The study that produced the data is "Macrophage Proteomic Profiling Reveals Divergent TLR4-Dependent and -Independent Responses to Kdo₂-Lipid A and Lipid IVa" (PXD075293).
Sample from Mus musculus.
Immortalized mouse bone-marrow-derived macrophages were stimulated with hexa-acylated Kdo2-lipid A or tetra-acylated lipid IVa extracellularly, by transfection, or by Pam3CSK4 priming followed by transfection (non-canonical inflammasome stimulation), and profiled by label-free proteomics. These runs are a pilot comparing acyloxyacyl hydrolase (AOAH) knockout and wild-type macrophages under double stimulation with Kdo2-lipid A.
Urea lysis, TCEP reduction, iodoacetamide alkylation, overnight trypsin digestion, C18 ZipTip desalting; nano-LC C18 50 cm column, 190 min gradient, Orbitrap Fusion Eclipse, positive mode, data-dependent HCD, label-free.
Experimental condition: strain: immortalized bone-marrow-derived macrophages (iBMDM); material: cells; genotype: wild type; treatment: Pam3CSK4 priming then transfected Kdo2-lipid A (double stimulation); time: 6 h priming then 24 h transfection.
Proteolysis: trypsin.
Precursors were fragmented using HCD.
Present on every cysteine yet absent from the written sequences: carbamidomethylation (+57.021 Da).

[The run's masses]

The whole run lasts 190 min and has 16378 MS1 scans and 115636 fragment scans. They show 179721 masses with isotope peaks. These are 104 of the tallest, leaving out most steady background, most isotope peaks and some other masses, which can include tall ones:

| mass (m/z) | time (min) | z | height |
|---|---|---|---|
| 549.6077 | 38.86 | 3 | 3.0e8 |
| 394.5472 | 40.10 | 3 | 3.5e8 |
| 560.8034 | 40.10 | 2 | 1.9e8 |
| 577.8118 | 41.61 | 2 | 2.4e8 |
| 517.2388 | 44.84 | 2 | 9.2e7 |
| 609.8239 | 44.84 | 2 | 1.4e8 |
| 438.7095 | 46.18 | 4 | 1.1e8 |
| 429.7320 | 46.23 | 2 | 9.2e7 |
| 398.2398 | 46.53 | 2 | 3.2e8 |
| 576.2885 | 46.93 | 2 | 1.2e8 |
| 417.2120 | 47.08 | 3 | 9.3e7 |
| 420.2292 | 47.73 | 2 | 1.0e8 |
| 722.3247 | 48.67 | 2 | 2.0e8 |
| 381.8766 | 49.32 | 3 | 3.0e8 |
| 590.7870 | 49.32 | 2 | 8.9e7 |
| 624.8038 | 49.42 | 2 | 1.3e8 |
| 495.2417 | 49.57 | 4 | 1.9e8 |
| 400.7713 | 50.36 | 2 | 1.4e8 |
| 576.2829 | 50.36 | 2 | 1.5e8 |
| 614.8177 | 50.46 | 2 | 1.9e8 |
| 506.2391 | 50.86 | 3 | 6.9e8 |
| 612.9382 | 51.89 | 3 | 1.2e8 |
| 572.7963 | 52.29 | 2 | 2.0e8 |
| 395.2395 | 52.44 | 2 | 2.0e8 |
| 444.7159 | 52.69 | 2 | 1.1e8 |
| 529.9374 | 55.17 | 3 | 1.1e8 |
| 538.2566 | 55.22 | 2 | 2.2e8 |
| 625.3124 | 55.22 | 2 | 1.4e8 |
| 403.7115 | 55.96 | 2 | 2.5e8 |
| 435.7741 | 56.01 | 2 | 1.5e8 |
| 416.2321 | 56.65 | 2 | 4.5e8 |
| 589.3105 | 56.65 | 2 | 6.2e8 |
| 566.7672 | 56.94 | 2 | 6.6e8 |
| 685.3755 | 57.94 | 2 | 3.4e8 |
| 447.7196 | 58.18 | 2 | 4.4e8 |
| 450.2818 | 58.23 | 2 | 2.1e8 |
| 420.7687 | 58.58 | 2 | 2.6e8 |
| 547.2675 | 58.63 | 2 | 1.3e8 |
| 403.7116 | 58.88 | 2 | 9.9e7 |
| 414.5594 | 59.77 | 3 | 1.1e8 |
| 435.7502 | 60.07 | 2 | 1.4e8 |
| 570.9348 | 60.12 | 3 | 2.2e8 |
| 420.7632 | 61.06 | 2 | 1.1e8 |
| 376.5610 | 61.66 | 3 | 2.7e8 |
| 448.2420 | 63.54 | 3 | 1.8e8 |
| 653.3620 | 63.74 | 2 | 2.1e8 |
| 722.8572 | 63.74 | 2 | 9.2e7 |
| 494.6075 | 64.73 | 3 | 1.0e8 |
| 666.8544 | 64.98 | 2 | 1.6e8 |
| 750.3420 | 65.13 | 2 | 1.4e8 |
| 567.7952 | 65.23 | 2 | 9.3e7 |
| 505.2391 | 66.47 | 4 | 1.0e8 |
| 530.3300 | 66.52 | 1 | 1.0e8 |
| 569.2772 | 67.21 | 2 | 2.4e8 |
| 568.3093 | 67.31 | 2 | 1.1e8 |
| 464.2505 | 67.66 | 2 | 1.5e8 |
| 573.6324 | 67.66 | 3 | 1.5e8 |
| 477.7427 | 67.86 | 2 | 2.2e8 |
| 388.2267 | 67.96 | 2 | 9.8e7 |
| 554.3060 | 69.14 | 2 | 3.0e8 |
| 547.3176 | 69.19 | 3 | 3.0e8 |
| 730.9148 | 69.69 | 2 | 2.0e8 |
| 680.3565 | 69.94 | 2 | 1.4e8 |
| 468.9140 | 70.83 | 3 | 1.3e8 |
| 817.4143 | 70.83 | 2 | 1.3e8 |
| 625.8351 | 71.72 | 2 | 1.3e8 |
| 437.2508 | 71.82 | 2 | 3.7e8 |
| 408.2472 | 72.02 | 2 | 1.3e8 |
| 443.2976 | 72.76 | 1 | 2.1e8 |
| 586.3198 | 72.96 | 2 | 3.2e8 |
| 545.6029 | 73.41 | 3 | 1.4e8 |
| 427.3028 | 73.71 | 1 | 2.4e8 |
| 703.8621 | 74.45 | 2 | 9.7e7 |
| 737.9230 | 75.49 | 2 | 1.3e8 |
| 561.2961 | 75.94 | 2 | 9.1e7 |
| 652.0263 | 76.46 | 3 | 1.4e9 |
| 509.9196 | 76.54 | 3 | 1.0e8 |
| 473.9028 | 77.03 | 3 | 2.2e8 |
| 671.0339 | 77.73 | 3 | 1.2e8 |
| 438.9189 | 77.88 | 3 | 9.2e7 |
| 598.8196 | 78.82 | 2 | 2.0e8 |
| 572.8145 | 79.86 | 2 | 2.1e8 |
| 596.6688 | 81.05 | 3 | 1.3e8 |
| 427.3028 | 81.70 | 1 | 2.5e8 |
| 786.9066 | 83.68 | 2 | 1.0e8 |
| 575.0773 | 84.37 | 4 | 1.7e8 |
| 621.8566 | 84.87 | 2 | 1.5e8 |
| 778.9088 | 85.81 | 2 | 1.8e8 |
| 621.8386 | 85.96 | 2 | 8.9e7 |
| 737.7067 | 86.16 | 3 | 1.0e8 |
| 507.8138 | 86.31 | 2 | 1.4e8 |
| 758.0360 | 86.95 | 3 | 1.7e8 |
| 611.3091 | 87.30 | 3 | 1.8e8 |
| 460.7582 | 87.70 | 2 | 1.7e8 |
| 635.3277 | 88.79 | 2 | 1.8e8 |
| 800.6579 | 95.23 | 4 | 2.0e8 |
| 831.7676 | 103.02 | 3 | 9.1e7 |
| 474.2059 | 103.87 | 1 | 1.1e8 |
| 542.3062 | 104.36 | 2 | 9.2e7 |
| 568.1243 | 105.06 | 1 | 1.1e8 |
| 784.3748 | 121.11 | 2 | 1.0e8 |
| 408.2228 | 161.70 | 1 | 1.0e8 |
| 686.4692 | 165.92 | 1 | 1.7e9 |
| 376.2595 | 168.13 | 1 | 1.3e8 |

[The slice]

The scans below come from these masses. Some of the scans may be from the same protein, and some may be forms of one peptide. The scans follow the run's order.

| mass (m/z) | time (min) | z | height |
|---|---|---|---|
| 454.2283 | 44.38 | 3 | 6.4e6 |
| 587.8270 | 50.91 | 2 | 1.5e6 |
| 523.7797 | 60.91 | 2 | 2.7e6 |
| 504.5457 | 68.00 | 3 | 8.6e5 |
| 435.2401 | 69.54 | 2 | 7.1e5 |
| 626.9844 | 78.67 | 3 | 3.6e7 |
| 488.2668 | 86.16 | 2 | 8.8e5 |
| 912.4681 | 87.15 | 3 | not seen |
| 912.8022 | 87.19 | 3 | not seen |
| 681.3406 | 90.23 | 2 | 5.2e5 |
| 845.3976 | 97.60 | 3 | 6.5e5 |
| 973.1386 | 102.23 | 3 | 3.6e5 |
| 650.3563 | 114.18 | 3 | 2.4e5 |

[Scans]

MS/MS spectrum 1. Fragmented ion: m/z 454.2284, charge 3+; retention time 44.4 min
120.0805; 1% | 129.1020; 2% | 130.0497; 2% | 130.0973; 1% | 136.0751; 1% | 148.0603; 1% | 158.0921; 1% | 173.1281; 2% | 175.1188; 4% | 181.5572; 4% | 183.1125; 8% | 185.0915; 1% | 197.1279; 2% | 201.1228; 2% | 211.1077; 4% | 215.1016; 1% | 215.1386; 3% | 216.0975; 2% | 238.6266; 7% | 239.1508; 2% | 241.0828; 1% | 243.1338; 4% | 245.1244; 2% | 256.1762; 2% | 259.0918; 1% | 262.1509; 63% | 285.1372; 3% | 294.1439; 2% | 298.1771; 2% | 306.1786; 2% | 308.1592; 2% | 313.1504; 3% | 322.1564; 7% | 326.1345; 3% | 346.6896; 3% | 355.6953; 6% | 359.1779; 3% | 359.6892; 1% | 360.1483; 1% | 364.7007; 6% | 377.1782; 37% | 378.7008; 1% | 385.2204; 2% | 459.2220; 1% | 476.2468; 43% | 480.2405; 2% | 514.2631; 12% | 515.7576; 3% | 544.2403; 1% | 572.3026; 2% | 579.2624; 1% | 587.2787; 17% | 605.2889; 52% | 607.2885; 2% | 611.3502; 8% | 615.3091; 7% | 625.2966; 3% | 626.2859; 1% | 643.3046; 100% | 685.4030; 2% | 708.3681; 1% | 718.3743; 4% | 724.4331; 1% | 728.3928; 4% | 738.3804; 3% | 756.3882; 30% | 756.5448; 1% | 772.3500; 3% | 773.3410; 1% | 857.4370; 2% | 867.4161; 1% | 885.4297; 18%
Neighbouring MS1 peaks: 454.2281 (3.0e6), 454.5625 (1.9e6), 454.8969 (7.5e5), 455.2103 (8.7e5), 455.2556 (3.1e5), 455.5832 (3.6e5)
Annotated peaks: 175.1188: y1 +R | 262.1509: y2 +S | 377.1782: y3 +D | 476.2468: y4 +V | 238.6266: y4++ | 605.2889: y5 +E | 718.3743: y6 +I | 359.6892: y6++ | 256.1762: b2 +VR | 385.2204: b3 +E | 514.2631: b4 +E | 643.3046: b5 +E | 322.1564: b5++ | 756.3882: b6 +I | 378.7008: b6++ | 885.4297: b7 +E | 158.0921: y1-NH3 | 245.1244: y2-NH3 | 360.1483: y3-NH3 | 459.2220: y4-NH3 | 587.2787: y5-H2O | 294.1439: y5-H2O++ | 239.1508: b2-NH3 | 120.0805: b2-NH3++ | 625.2966: b5-H2O | 313.1504: b5-H2O++ | 738.3804: b6-H2O | 867.4161: b7-H2O | 615.3091: a5 | 728.3928: a6 | 857.4370: a7 | 215.1016: int(VD) | 215.1386: int(EI-CO) | 241.0828: int(EE-H2O) | 243.1338: int(EI) | 259.0918: int(EE) | 544.2403: int(REEE)
Peptide call: VREEEIEVDSR, 0.99

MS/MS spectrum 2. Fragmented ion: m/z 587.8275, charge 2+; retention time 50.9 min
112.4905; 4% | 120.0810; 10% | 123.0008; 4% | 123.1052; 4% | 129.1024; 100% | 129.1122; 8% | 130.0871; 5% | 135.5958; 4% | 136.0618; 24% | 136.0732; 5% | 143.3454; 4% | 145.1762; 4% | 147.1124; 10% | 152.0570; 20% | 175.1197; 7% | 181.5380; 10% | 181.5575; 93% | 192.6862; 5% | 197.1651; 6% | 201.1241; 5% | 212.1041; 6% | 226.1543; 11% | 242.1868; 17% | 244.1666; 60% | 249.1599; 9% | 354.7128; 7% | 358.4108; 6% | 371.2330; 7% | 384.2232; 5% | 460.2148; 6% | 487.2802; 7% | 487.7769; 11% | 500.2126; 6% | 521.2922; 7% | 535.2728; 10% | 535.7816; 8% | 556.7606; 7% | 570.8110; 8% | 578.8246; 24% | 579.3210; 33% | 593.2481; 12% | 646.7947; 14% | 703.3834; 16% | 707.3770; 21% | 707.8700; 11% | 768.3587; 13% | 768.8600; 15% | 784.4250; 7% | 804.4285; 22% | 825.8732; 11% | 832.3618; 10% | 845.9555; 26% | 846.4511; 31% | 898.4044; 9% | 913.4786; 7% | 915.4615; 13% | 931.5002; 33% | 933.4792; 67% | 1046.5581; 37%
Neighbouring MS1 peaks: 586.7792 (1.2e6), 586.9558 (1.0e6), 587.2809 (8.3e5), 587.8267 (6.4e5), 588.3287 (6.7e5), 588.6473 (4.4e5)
Annotated peaks: 147.1124: y1 +K | 244.1666: y2 +P | 703.3834: y6 | 804.4285: y7 +T | 933.4792: y8 +E | 1046.5581: y9 +L | 242.1868: b2 +KL | 371.2330: b3 +E | 784.4250: b7 | 931.5002: b8 +F | 129.1024: y1-H2O | 130.0871: y1-NH3 | 226.1543: y2-H2O | 915.4615: y8-H2O | 913.4786: b8-H2O | 578.8246: p-H2O++ | 579.3210: p-NH3++ | 120.0810: imm. F
Peptide call: KLETPNTFPK, 0.99

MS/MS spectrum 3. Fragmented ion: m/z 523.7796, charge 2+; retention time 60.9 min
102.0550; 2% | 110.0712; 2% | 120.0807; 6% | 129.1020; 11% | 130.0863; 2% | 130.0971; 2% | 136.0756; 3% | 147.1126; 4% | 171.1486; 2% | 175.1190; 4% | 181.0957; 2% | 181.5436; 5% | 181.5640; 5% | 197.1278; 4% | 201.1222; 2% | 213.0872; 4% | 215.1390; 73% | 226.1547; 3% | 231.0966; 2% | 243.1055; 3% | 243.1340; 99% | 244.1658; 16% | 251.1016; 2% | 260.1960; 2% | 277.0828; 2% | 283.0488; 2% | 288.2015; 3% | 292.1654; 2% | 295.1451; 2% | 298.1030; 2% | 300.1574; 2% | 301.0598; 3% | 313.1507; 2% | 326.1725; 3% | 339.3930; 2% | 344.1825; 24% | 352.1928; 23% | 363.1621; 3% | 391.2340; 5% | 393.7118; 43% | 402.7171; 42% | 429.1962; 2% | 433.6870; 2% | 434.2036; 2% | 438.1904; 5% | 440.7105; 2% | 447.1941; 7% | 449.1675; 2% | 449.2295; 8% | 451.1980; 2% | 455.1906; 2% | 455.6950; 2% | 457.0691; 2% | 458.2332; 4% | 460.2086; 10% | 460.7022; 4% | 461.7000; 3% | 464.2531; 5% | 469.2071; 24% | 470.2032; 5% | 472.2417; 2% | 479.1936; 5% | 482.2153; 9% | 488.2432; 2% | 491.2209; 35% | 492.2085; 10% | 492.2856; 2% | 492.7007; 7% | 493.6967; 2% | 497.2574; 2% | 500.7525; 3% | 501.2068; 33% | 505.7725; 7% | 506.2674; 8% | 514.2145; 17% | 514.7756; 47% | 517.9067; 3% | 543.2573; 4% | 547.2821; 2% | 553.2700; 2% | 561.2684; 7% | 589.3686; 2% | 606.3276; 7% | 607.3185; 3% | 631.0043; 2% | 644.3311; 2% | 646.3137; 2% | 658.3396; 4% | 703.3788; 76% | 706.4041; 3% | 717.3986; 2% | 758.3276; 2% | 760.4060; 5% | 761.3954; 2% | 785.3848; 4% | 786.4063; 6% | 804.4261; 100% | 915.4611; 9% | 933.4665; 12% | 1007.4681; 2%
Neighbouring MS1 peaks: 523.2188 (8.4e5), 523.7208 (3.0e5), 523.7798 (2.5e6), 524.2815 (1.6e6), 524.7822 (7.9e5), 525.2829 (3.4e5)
Relative to scan 2, this peptide measures about 128.10 Da lighter. Recurring here: scan 2's y1, y2, y6, y7 and y8. Shifted by that mass: scan 2's b3 to 243.1340 (b2 here).
Annotated peaks: 147.1126: y1 +K | 244.1658: y2 +P | 391.2340: y3 +F | 492.2856: y4 +T | 606.3276: y5 +N | 703.3788: y6 +P | 352.1928: y6++ | 804.4261: y7 +T | 402.7171: y7++ | 933.4665: y8 +E | 243.1340: b2 +LE | 344.1825: b3 +T | 129.1020: y1-H2O | 130.0863: y1-NH3 | 226.1547: y2-H2O | 393.7118: y7-H2O++ | 915.4611: y8-H2O | 458.2332: y8-H2O++ | 326.1725: b3-H2O | 785.3848: b7-H2O | 215.1390: a2 | 514.7756: p-H2O++ | 213.0872: int(ET-H2O) | 231.0966: int(ET) | 313.1507: int(TPN) | 102.0550: imm. E | 120.0807: imm. F
Peptide call: LETPNTFPK, 0.99

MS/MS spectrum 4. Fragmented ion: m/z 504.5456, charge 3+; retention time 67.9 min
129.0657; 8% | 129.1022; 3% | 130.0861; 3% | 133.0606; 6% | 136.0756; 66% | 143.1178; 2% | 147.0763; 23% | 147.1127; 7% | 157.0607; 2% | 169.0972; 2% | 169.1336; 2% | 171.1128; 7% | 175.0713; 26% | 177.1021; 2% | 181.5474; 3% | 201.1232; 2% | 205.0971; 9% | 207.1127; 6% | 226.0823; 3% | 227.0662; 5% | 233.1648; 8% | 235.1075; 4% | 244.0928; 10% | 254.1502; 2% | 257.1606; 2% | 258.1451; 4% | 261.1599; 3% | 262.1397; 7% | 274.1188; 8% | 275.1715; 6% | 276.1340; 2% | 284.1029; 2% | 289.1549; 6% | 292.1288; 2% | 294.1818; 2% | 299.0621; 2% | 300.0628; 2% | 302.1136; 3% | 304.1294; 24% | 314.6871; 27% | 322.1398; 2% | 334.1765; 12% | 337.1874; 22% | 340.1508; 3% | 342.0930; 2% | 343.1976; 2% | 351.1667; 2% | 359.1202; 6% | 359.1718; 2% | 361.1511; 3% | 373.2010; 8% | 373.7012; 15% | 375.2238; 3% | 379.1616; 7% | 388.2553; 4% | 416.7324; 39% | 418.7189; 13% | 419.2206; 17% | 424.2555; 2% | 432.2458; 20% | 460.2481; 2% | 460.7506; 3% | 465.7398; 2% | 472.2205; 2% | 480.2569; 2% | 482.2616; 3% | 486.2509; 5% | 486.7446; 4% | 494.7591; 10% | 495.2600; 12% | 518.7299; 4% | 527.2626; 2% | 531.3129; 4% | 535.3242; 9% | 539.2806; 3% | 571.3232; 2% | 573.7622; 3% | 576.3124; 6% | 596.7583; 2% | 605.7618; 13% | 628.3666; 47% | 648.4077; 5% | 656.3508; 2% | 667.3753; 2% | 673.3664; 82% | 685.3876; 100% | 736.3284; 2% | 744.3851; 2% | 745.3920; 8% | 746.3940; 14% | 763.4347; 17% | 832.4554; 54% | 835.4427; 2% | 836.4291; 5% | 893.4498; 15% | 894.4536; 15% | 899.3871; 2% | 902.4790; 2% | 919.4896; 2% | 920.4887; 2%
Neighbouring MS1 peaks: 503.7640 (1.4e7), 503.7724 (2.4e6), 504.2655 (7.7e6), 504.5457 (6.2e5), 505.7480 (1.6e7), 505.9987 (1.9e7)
Annotated peaks: 736.3284: y6 | 899.3871: y7 +Y | 518.7299: y8++ +H | 605.7618: y10++ +SS | 302.1136: b2 +DW | 573.7622: y10-CH4SO++ | 596.7583: y10-H2O++ | 284.1029: b2-H2O | 274.1188: a2 | 361.1511: a3 | 136.0756: imm. Y
Peptide call: DWSSHYAM[+15.9949]DLDR, 0.90
Another precursor seems to contribute: IGYPAPNFK [z=2] - 147.1127: y1 | 171.1128: b2 | 294.1818: y2 | 334.1765: b3 | 576.3124: y5 | 673.3664: y6 | 836.4291: y7 | 893.4498: y8

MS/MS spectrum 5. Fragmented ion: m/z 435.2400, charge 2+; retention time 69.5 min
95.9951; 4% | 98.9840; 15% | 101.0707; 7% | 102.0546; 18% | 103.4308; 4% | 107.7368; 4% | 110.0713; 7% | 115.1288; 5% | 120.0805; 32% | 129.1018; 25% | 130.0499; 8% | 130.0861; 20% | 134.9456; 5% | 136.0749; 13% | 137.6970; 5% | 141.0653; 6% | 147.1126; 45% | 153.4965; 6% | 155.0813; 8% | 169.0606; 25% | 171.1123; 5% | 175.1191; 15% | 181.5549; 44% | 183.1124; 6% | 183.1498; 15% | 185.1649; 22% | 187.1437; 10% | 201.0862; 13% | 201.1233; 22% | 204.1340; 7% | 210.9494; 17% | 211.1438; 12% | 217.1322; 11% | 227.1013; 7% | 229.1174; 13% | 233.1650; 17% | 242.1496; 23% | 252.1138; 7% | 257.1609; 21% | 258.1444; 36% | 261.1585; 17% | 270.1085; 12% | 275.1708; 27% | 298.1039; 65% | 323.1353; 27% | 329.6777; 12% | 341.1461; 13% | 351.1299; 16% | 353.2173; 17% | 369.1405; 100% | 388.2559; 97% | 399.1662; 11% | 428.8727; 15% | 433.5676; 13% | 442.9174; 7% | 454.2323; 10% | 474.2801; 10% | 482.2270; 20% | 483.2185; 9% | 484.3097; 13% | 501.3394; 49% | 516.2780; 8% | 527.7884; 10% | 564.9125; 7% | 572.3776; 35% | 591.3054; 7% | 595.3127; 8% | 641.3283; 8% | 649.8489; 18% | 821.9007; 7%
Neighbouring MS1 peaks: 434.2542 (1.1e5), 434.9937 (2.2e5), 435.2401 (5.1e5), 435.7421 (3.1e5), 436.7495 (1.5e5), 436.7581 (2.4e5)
Annotated peaks: 147.1126: y1 +K | 275.1708: y2 +Q | 388.2559: y3 +L | 501.3394: y4 +L | 572.3776: y5 +A | 169.0606: b2 +[-17.0265]-QG | 298.1039: b3 +E | 369.1405: b4 +A | 482.2270: b5 +L | 595.3127: b6 +L | 129.1018: y1-H2O | 130.0861: y1-NH3 | 257.1609: y2-H2O | 258.1444: y2-NH3 | 484.3097: y4-NH3 | 351.1299: b4-H2O | 141.0653: a2 | 270.1085: a3 | 341.1461: a4 | 454.2323: a5 | 201.0862: int(EA) | 242.1496: int(LQ) | 101.0707: imm. Q | 102.0546: imm. E
Peptide call: [-17.0265]-QGEALLQK, 0.99

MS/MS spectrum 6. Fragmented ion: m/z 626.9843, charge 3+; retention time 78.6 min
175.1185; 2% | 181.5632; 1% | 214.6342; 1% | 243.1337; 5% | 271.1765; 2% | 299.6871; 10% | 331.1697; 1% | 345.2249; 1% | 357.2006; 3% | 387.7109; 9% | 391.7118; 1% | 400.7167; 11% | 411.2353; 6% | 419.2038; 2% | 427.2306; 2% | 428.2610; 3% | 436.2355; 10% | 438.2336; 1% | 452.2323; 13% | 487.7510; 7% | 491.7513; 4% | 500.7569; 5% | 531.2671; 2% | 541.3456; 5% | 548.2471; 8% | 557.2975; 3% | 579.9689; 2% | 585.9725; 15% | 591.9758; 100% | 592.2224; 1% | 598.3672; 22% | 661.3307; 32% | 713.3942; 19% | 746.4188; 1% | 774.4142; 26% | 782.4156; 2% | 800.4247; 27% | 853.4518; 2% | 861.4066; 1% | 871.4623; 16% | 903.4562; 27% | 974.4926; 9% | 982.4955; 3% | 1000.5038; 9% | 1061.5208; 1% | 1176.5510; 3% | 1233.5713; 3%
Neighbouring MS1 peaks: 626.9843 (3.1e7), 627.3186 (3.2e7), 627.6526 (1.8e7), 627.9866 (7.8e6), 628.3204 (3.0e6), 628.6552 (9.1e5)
Annotated peaks: -
Peptide call: unknown

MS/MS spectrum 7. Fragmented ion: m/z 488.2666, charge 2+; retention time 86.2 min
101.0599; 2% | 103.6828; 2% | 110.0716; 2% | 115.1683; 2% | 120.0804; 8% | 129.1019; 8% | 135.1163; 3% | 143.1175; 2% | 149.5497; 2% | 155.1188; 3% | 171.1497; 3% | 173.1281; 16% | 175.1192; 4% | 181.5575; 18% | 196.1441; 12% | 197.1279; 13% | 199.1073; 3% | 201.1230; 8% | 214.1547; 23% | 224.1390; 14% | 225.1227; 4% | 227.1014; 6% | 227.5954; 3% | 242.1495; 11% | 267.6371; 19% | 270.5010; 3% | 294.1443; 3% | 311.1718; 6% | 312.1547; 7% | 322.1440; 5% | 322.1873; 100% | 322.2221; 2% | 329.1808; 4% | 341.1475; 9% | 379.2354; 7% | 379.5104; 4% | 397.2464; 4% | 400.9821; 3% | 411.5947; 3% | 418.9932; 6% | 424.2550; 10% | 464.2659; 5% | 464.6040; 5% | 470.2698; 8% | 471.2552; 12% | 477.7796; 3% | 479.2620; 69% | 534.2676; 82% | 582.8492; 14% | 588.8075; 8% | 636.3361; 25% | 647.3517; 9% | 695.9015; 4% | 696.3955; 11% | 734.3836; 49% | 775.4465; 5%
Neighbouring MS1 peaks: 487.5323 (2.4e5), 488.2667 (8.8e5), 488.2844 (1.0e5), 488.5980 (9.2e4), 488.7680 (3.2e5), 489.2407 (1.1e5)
Annotated peaks: 175.1192: y1 +R | 322.1873: y2 +F | 534.2676: y4 +PD | 267.6371: y4++ | 647.3517: y5 +L | 734.3836: y6 +S | 242.1495: b2 +QL | 329.1808: b3 +S | 224.1390: b2-H2O | 225.1227: b2-NH3 | 311.1718: b3-H2O | 312.1547: b3-NH3 | 424.2550: b4-H2O | 636.3361: b6-H2O | 214.1547: a2 | 479.2620: p-H2O++ | 173.1281: int(LS-CO) | 201.1230: int(LS) | 120.0804: imm. F
Peptide call: QLSLPDFR, 0.98

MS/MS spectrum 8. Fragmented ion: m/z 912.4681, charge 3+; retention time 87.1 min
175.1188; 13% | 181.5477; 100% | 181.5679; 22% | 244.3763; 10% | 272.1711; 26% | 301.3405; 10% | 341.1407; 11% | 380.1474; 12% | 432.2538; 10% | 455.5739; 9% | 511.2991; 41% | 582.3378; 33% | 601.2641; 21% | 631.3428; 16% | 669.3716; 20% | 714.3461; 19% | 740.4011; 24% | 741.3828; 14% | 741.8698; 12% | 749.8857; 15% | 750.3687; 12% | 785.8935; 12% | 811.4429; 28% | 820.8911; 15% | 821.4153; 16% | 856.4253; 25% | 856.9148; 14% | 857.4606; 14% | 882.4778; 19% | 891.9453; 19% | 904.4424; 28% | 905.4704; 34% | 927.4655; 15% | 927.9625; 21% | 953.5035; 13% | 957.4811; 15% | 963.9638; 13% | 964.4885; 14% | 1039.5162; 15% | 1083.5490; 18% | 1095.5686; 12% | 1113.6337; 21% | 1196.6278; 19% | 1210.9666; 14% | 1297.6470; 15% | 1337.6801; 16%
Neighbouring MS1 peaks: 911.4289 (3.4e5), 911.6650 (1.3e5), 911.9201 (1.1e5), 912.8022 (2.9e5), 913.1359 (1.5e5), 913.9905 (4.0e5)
Annotated peaks: 175.1188: y1 +R | 272.1711: y2 +P | 511.2991: y5 +PAA | 582.3378: y6 +A | 669.3716: y7 +S | 740.4011: y8 +A | 811.4429: y9 +A | 882.4778: y10 +A | 953.5035: y11 +A | 957.4811: b10
Peptide call: FAAPVSGAQQPSASAGAAAAAAAAASAPAAPR, 0.90

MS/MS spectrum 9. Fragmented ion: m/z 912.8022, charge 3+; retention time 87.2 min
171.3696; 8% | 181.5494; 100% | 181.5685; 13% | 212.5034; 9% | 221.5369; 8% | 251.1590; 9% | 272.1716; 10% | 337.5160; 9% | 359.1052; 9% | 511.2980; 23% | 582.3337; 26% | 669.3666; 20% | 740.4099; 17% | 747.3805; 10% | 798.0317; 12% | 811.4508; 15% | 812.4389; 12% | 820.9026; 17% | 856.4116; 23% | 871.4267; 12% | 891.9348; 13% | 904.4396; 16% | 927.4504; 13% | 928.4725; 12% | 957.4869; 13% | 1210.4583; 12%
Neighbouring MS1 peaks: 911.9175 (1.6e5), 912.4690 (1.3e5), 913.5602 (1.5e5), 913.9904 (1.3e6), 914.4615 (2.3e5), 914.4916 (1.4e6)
Annotated peaks: 272.1716: y2 +PR | 511.2980: y5 +PAA | 582.3337: y6 +A | 669.3666: y7 +S | 740.4099: y8 +A | 811.4508: y9 +A | 957.4869: b10
Peptide call: FAAPVSGAQQPSASAGAAAAAAAAASAPAAPR isolated at M+1, 0.60; or something unlisted, 0.40

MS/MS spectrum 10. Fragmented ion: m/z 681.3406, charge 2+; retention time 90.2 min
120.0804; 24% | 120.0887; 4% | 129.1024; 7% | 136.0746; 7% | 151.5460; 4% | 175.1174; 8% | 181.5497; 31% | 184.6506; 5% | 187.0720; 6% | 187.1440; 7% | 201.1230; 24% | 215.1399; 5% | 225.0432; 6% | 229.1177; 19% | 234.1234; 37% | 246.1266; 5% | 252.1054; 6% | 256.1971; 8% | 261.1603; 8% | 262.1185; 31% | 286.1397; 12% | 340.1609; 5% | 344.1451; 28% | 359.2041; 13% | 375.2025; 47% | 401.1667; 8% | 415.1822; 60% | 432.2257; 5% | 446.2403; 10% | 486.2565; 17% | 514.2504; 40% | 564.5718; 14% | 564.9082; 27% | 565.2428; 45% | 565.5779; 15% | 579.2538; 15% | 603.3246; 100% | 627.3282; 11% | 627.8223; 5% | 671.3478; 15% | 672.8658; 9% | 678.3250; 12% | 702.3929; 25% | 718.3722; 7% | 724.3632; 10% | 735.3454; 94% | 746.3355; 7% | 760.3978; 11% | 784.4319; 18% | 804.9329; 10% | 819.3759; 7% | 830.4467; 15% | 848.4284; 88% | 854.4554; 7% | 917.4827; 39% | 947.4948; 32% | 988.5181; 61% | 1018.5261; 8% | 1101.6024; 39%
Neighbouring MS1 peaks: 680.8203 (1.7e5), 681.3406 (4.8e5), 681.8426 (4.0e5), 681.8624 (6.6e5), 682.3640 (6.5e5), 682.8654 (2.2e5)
Annotated peaks: 175.1174: y1 +R | 579.2538: y5 | 678.3250: y6 +V | 735.3454: y7 +G | 848.4284: y8 +L | 947.4948: y9 +V | 1018.5261: y10 +A | 229.1177: b2 +DL | 344.1451: b3 +D | 415.1822: b4 +A | 514.2504: b5 +V | 627.3282: b6 +L | 671.3478: y7-CH4SO | 784.4319: y8-CH4SO | 201.1230: a2 | 486.2565: a5 | 286.1397: int(DAV)
Peptide call: DLDAVLGVM[+15.9949]EGAR, 0.99
Another precursor seems to contribute: NFLASQVPFPSR [z=2] - 262.1185: b2 | 359.2041: y3 | 375.2025: b3 | 446.2403: b4 | 603.3246: y5 | 702.3929: y6 | 760.3978: b7 | 830.4467: y7 | 917.4827: y8 | 988.5181: y9 | 1101.6024: y10

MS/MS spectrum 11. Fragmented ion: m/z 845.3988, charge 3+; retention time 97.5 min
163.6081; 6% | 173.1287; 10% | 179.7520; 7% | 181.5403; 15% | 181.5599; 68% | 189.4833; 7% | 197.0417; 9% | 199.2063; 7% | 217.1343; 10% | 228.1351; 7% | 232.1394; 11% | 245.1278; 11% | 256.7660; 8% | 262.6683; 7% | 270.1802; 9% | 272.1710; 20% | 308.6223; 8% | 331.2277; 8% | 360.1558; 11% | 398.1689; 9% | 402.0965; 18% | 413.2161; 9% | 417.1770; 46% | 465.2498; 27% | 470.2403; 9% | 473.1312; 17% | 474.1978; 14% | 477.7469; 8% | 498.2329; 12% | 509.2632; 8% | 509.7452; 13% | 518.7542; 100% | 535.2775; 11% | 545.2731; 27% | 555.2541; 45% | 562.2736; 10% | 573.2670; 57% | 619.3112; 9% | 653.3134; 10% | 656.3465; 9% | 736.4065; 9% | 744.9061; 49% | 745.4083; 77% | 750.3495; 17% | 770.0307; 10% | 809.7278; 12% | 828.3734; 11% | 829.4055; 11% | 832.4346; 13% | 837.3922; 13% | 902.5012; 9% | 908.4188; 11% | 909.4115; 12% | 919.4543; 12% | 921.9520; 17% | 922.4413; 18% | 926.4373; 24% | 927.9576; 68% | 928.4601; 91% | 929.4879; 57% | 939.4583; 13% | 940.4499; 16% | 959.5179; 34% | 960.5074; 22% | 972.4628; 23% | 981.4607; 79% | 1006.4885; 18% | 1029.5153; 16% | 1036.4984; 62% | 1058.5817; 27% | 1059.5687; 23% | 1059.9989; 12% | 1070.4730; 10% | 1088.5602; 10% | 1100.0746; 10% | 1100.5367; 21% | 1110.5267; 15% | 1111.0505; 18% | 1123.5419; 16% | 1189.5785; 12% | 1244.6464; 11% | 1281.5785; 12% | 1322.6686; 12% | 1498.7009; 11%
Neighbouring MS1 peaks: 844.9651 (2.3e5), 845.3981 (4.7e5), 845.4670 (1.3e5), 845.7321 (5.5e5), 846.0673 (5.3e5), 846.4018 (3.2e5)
Annotated peaks: 232.1394: y2 +GR | 939.4583: y8 | 1036.4984: y9 +P | 518.7542: y9++ | 1123.5419: y10 +S | 562.2736: y10++ | 1281.5785: y12 +SA | 981.4607: y18++ | 417.1770: b4 | 474.1978: b5 +G | 573.2670: b6 +V | 1498.7009: b15 | 509.7452: y9-H2O++ | 972.4628: y18-H2O++ | 555.2541: b6-H2O | 545.2731: a6 | 360.1558: int(PFD) | 398.1689: int(YFS)
Peptide call: GPFDGVPTTAYFSASPPSLCP[+15.9949]HGR, 0.15; or GPFDGVPTTAYFSASPP[+15.9949]SLCPHGR, 0.10; or GPFDGVPTTAYFSASPPSLCPH[+15.9949]GR, 0.10; or something unlisted, 0.65

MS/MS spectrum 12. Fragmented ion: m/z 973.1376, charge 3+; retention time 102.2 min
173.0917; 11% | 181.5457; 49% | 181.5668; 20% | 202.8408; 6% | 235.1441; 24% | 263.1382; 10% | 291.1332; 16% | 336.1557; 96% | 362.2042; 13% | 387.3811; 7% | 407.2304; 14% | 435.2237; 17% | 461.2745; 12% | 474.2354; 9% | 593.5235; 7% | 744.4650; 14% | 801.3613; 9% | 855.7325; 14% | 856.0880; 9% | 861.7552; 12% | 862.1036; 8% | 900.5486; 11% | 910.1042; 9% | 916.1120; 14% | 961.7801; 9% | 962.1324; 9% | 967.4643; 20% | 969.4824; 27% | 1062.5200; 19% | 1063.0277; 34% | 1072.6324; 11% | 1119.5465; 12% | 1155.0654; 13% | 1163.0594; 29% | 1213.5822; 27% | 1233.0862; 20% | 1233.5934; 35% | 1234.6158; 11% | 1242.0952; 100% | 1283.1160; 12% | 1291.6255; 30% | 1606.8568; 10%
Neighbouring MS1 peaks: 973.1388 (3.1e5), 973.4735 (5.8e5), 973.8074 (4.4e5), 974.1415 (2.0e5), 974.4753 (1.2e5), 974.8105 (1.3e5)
Annotated peaks: 362.2042: y3 +SQK | 461.2745: y4 +V | 744.4650: y7 +GLI | 900.5486: y9 +GV | 1072.6324: y11 +TA | 1606.8568: y15 | 969.4824: y18++ +SED | 1062.5200: y19++ +W | 1119.5465: y20++ +N | 1163.0594: y21++ +S | 1213.5822: y22++ +T | 1242.0952: y23++ +G | 1291.6255: y24++ +V | 173.0917: b2 +TA | 336.1557: b3 +Y | 435.2237: b4 +V | 1233.0862: y23-H2O++ | 1233.5934: y23-NH3++ | 1283.1160: y24-NH3++ | 474.2354: b5-H2O | 407.2304: a4 | 967.4643: p-NH3+++ | 235.1441: int(YV-CO) | 263.1382: int(YV) | 1063.0277: y19++ M+1
Peptide call: TAYVGTSNWSEDYFSHTAGVGLIVSQK, 0.99

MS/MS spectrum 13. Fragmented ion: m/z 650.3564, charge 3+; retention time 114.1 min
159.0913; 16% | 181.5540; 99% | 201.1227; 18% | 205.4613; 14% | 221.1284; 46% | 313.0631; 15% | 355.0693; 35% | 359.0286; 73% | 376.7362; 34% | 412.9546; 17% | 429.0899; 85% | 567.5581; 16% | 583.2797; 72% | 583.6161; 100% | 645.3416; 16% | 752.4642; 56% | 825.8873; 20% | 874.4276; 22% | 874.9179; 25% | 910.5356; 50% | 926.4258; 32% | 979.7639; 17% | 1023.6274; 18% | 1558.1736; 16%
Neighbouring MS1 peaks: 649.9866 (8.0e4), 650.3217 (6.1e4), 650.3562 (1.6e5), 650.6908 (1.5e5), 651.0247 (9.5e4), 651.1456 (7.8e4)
Annotated peaks: 752.4642: y7 | 376.7362: y7++ | 910.5356: y9 +GT | 1023.6274: y10 +L | 221.1284: a2 | 159.0913: imm. W
Peptide call: TFQTYWVLGTPQAVLPK, 0.60; or something unlisted, 0.40

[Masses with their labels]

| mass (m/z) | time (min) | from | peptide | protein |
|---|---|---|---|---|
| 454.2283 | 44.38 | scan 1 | VREEEIEVDSR | Nolc1 |
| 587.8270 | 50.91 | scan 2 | KLETPNTFPK | Nolc1 |
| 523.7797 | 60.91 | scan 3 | LETPNTFPK | Nolc1 |
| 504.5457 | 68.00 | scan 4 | DWSSHYAM[+15.9949]DLDR | Pld4 |
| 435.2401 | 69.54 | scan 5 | [-17.0265]-QGEALLQK | Pld4 |
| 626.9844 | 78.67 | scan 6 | unknown | - |
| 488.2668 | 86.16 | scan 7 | QLSLPDFR | Pes1 |
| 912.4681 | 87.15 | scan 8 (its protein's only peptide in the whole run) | FAAPVSGAQQPSASAGAAAAAAAAASAPAAPR | Znrf2 (rests on one peptide) |
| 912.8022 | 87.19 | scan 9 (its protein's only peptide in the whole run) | FAAPVSGAQQPSASAGAAAAAAAAASAPAAPR isolated at M+1 (uncertain) | Znrf2, if the peptide is right (rests on one peptide) |
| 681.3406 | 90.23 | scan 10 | DLDAVLGVM[+15.9949]EGAR | Pld4 |
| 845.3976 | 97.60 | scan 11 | GPFDGVPTTAYFSASPPSLCP[+15.9949]HGR (only a guess) | Pld4, if the peptide is right |
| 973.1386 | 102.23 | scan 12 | TAYVGTSNWSEDYFSHTAGVGLIVSQK | Pld4 |
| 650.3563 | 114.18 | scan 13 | TFQTYWVLGTPQAVLPK (uncertain) | Pld4, if the peptide is right |

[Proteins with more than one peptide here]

- Scans 1, 2 and 3: 3 peptides of Nucleolar and coiled-body phosphoprotein 1 (Nolc1, E9Q5C9). These scans cover residues 607-616 and 631-641 of its 702 residues.
- Scans 4, 5, 10 and 12: 4 peptides of 5'-3' exonuclease PLD4 (Pld4, Q8BG07). These scans cover residues 154-161, 318-330, 435-461 and 483-494 of its 503 residues. Scans 11 and 13 may belong here too.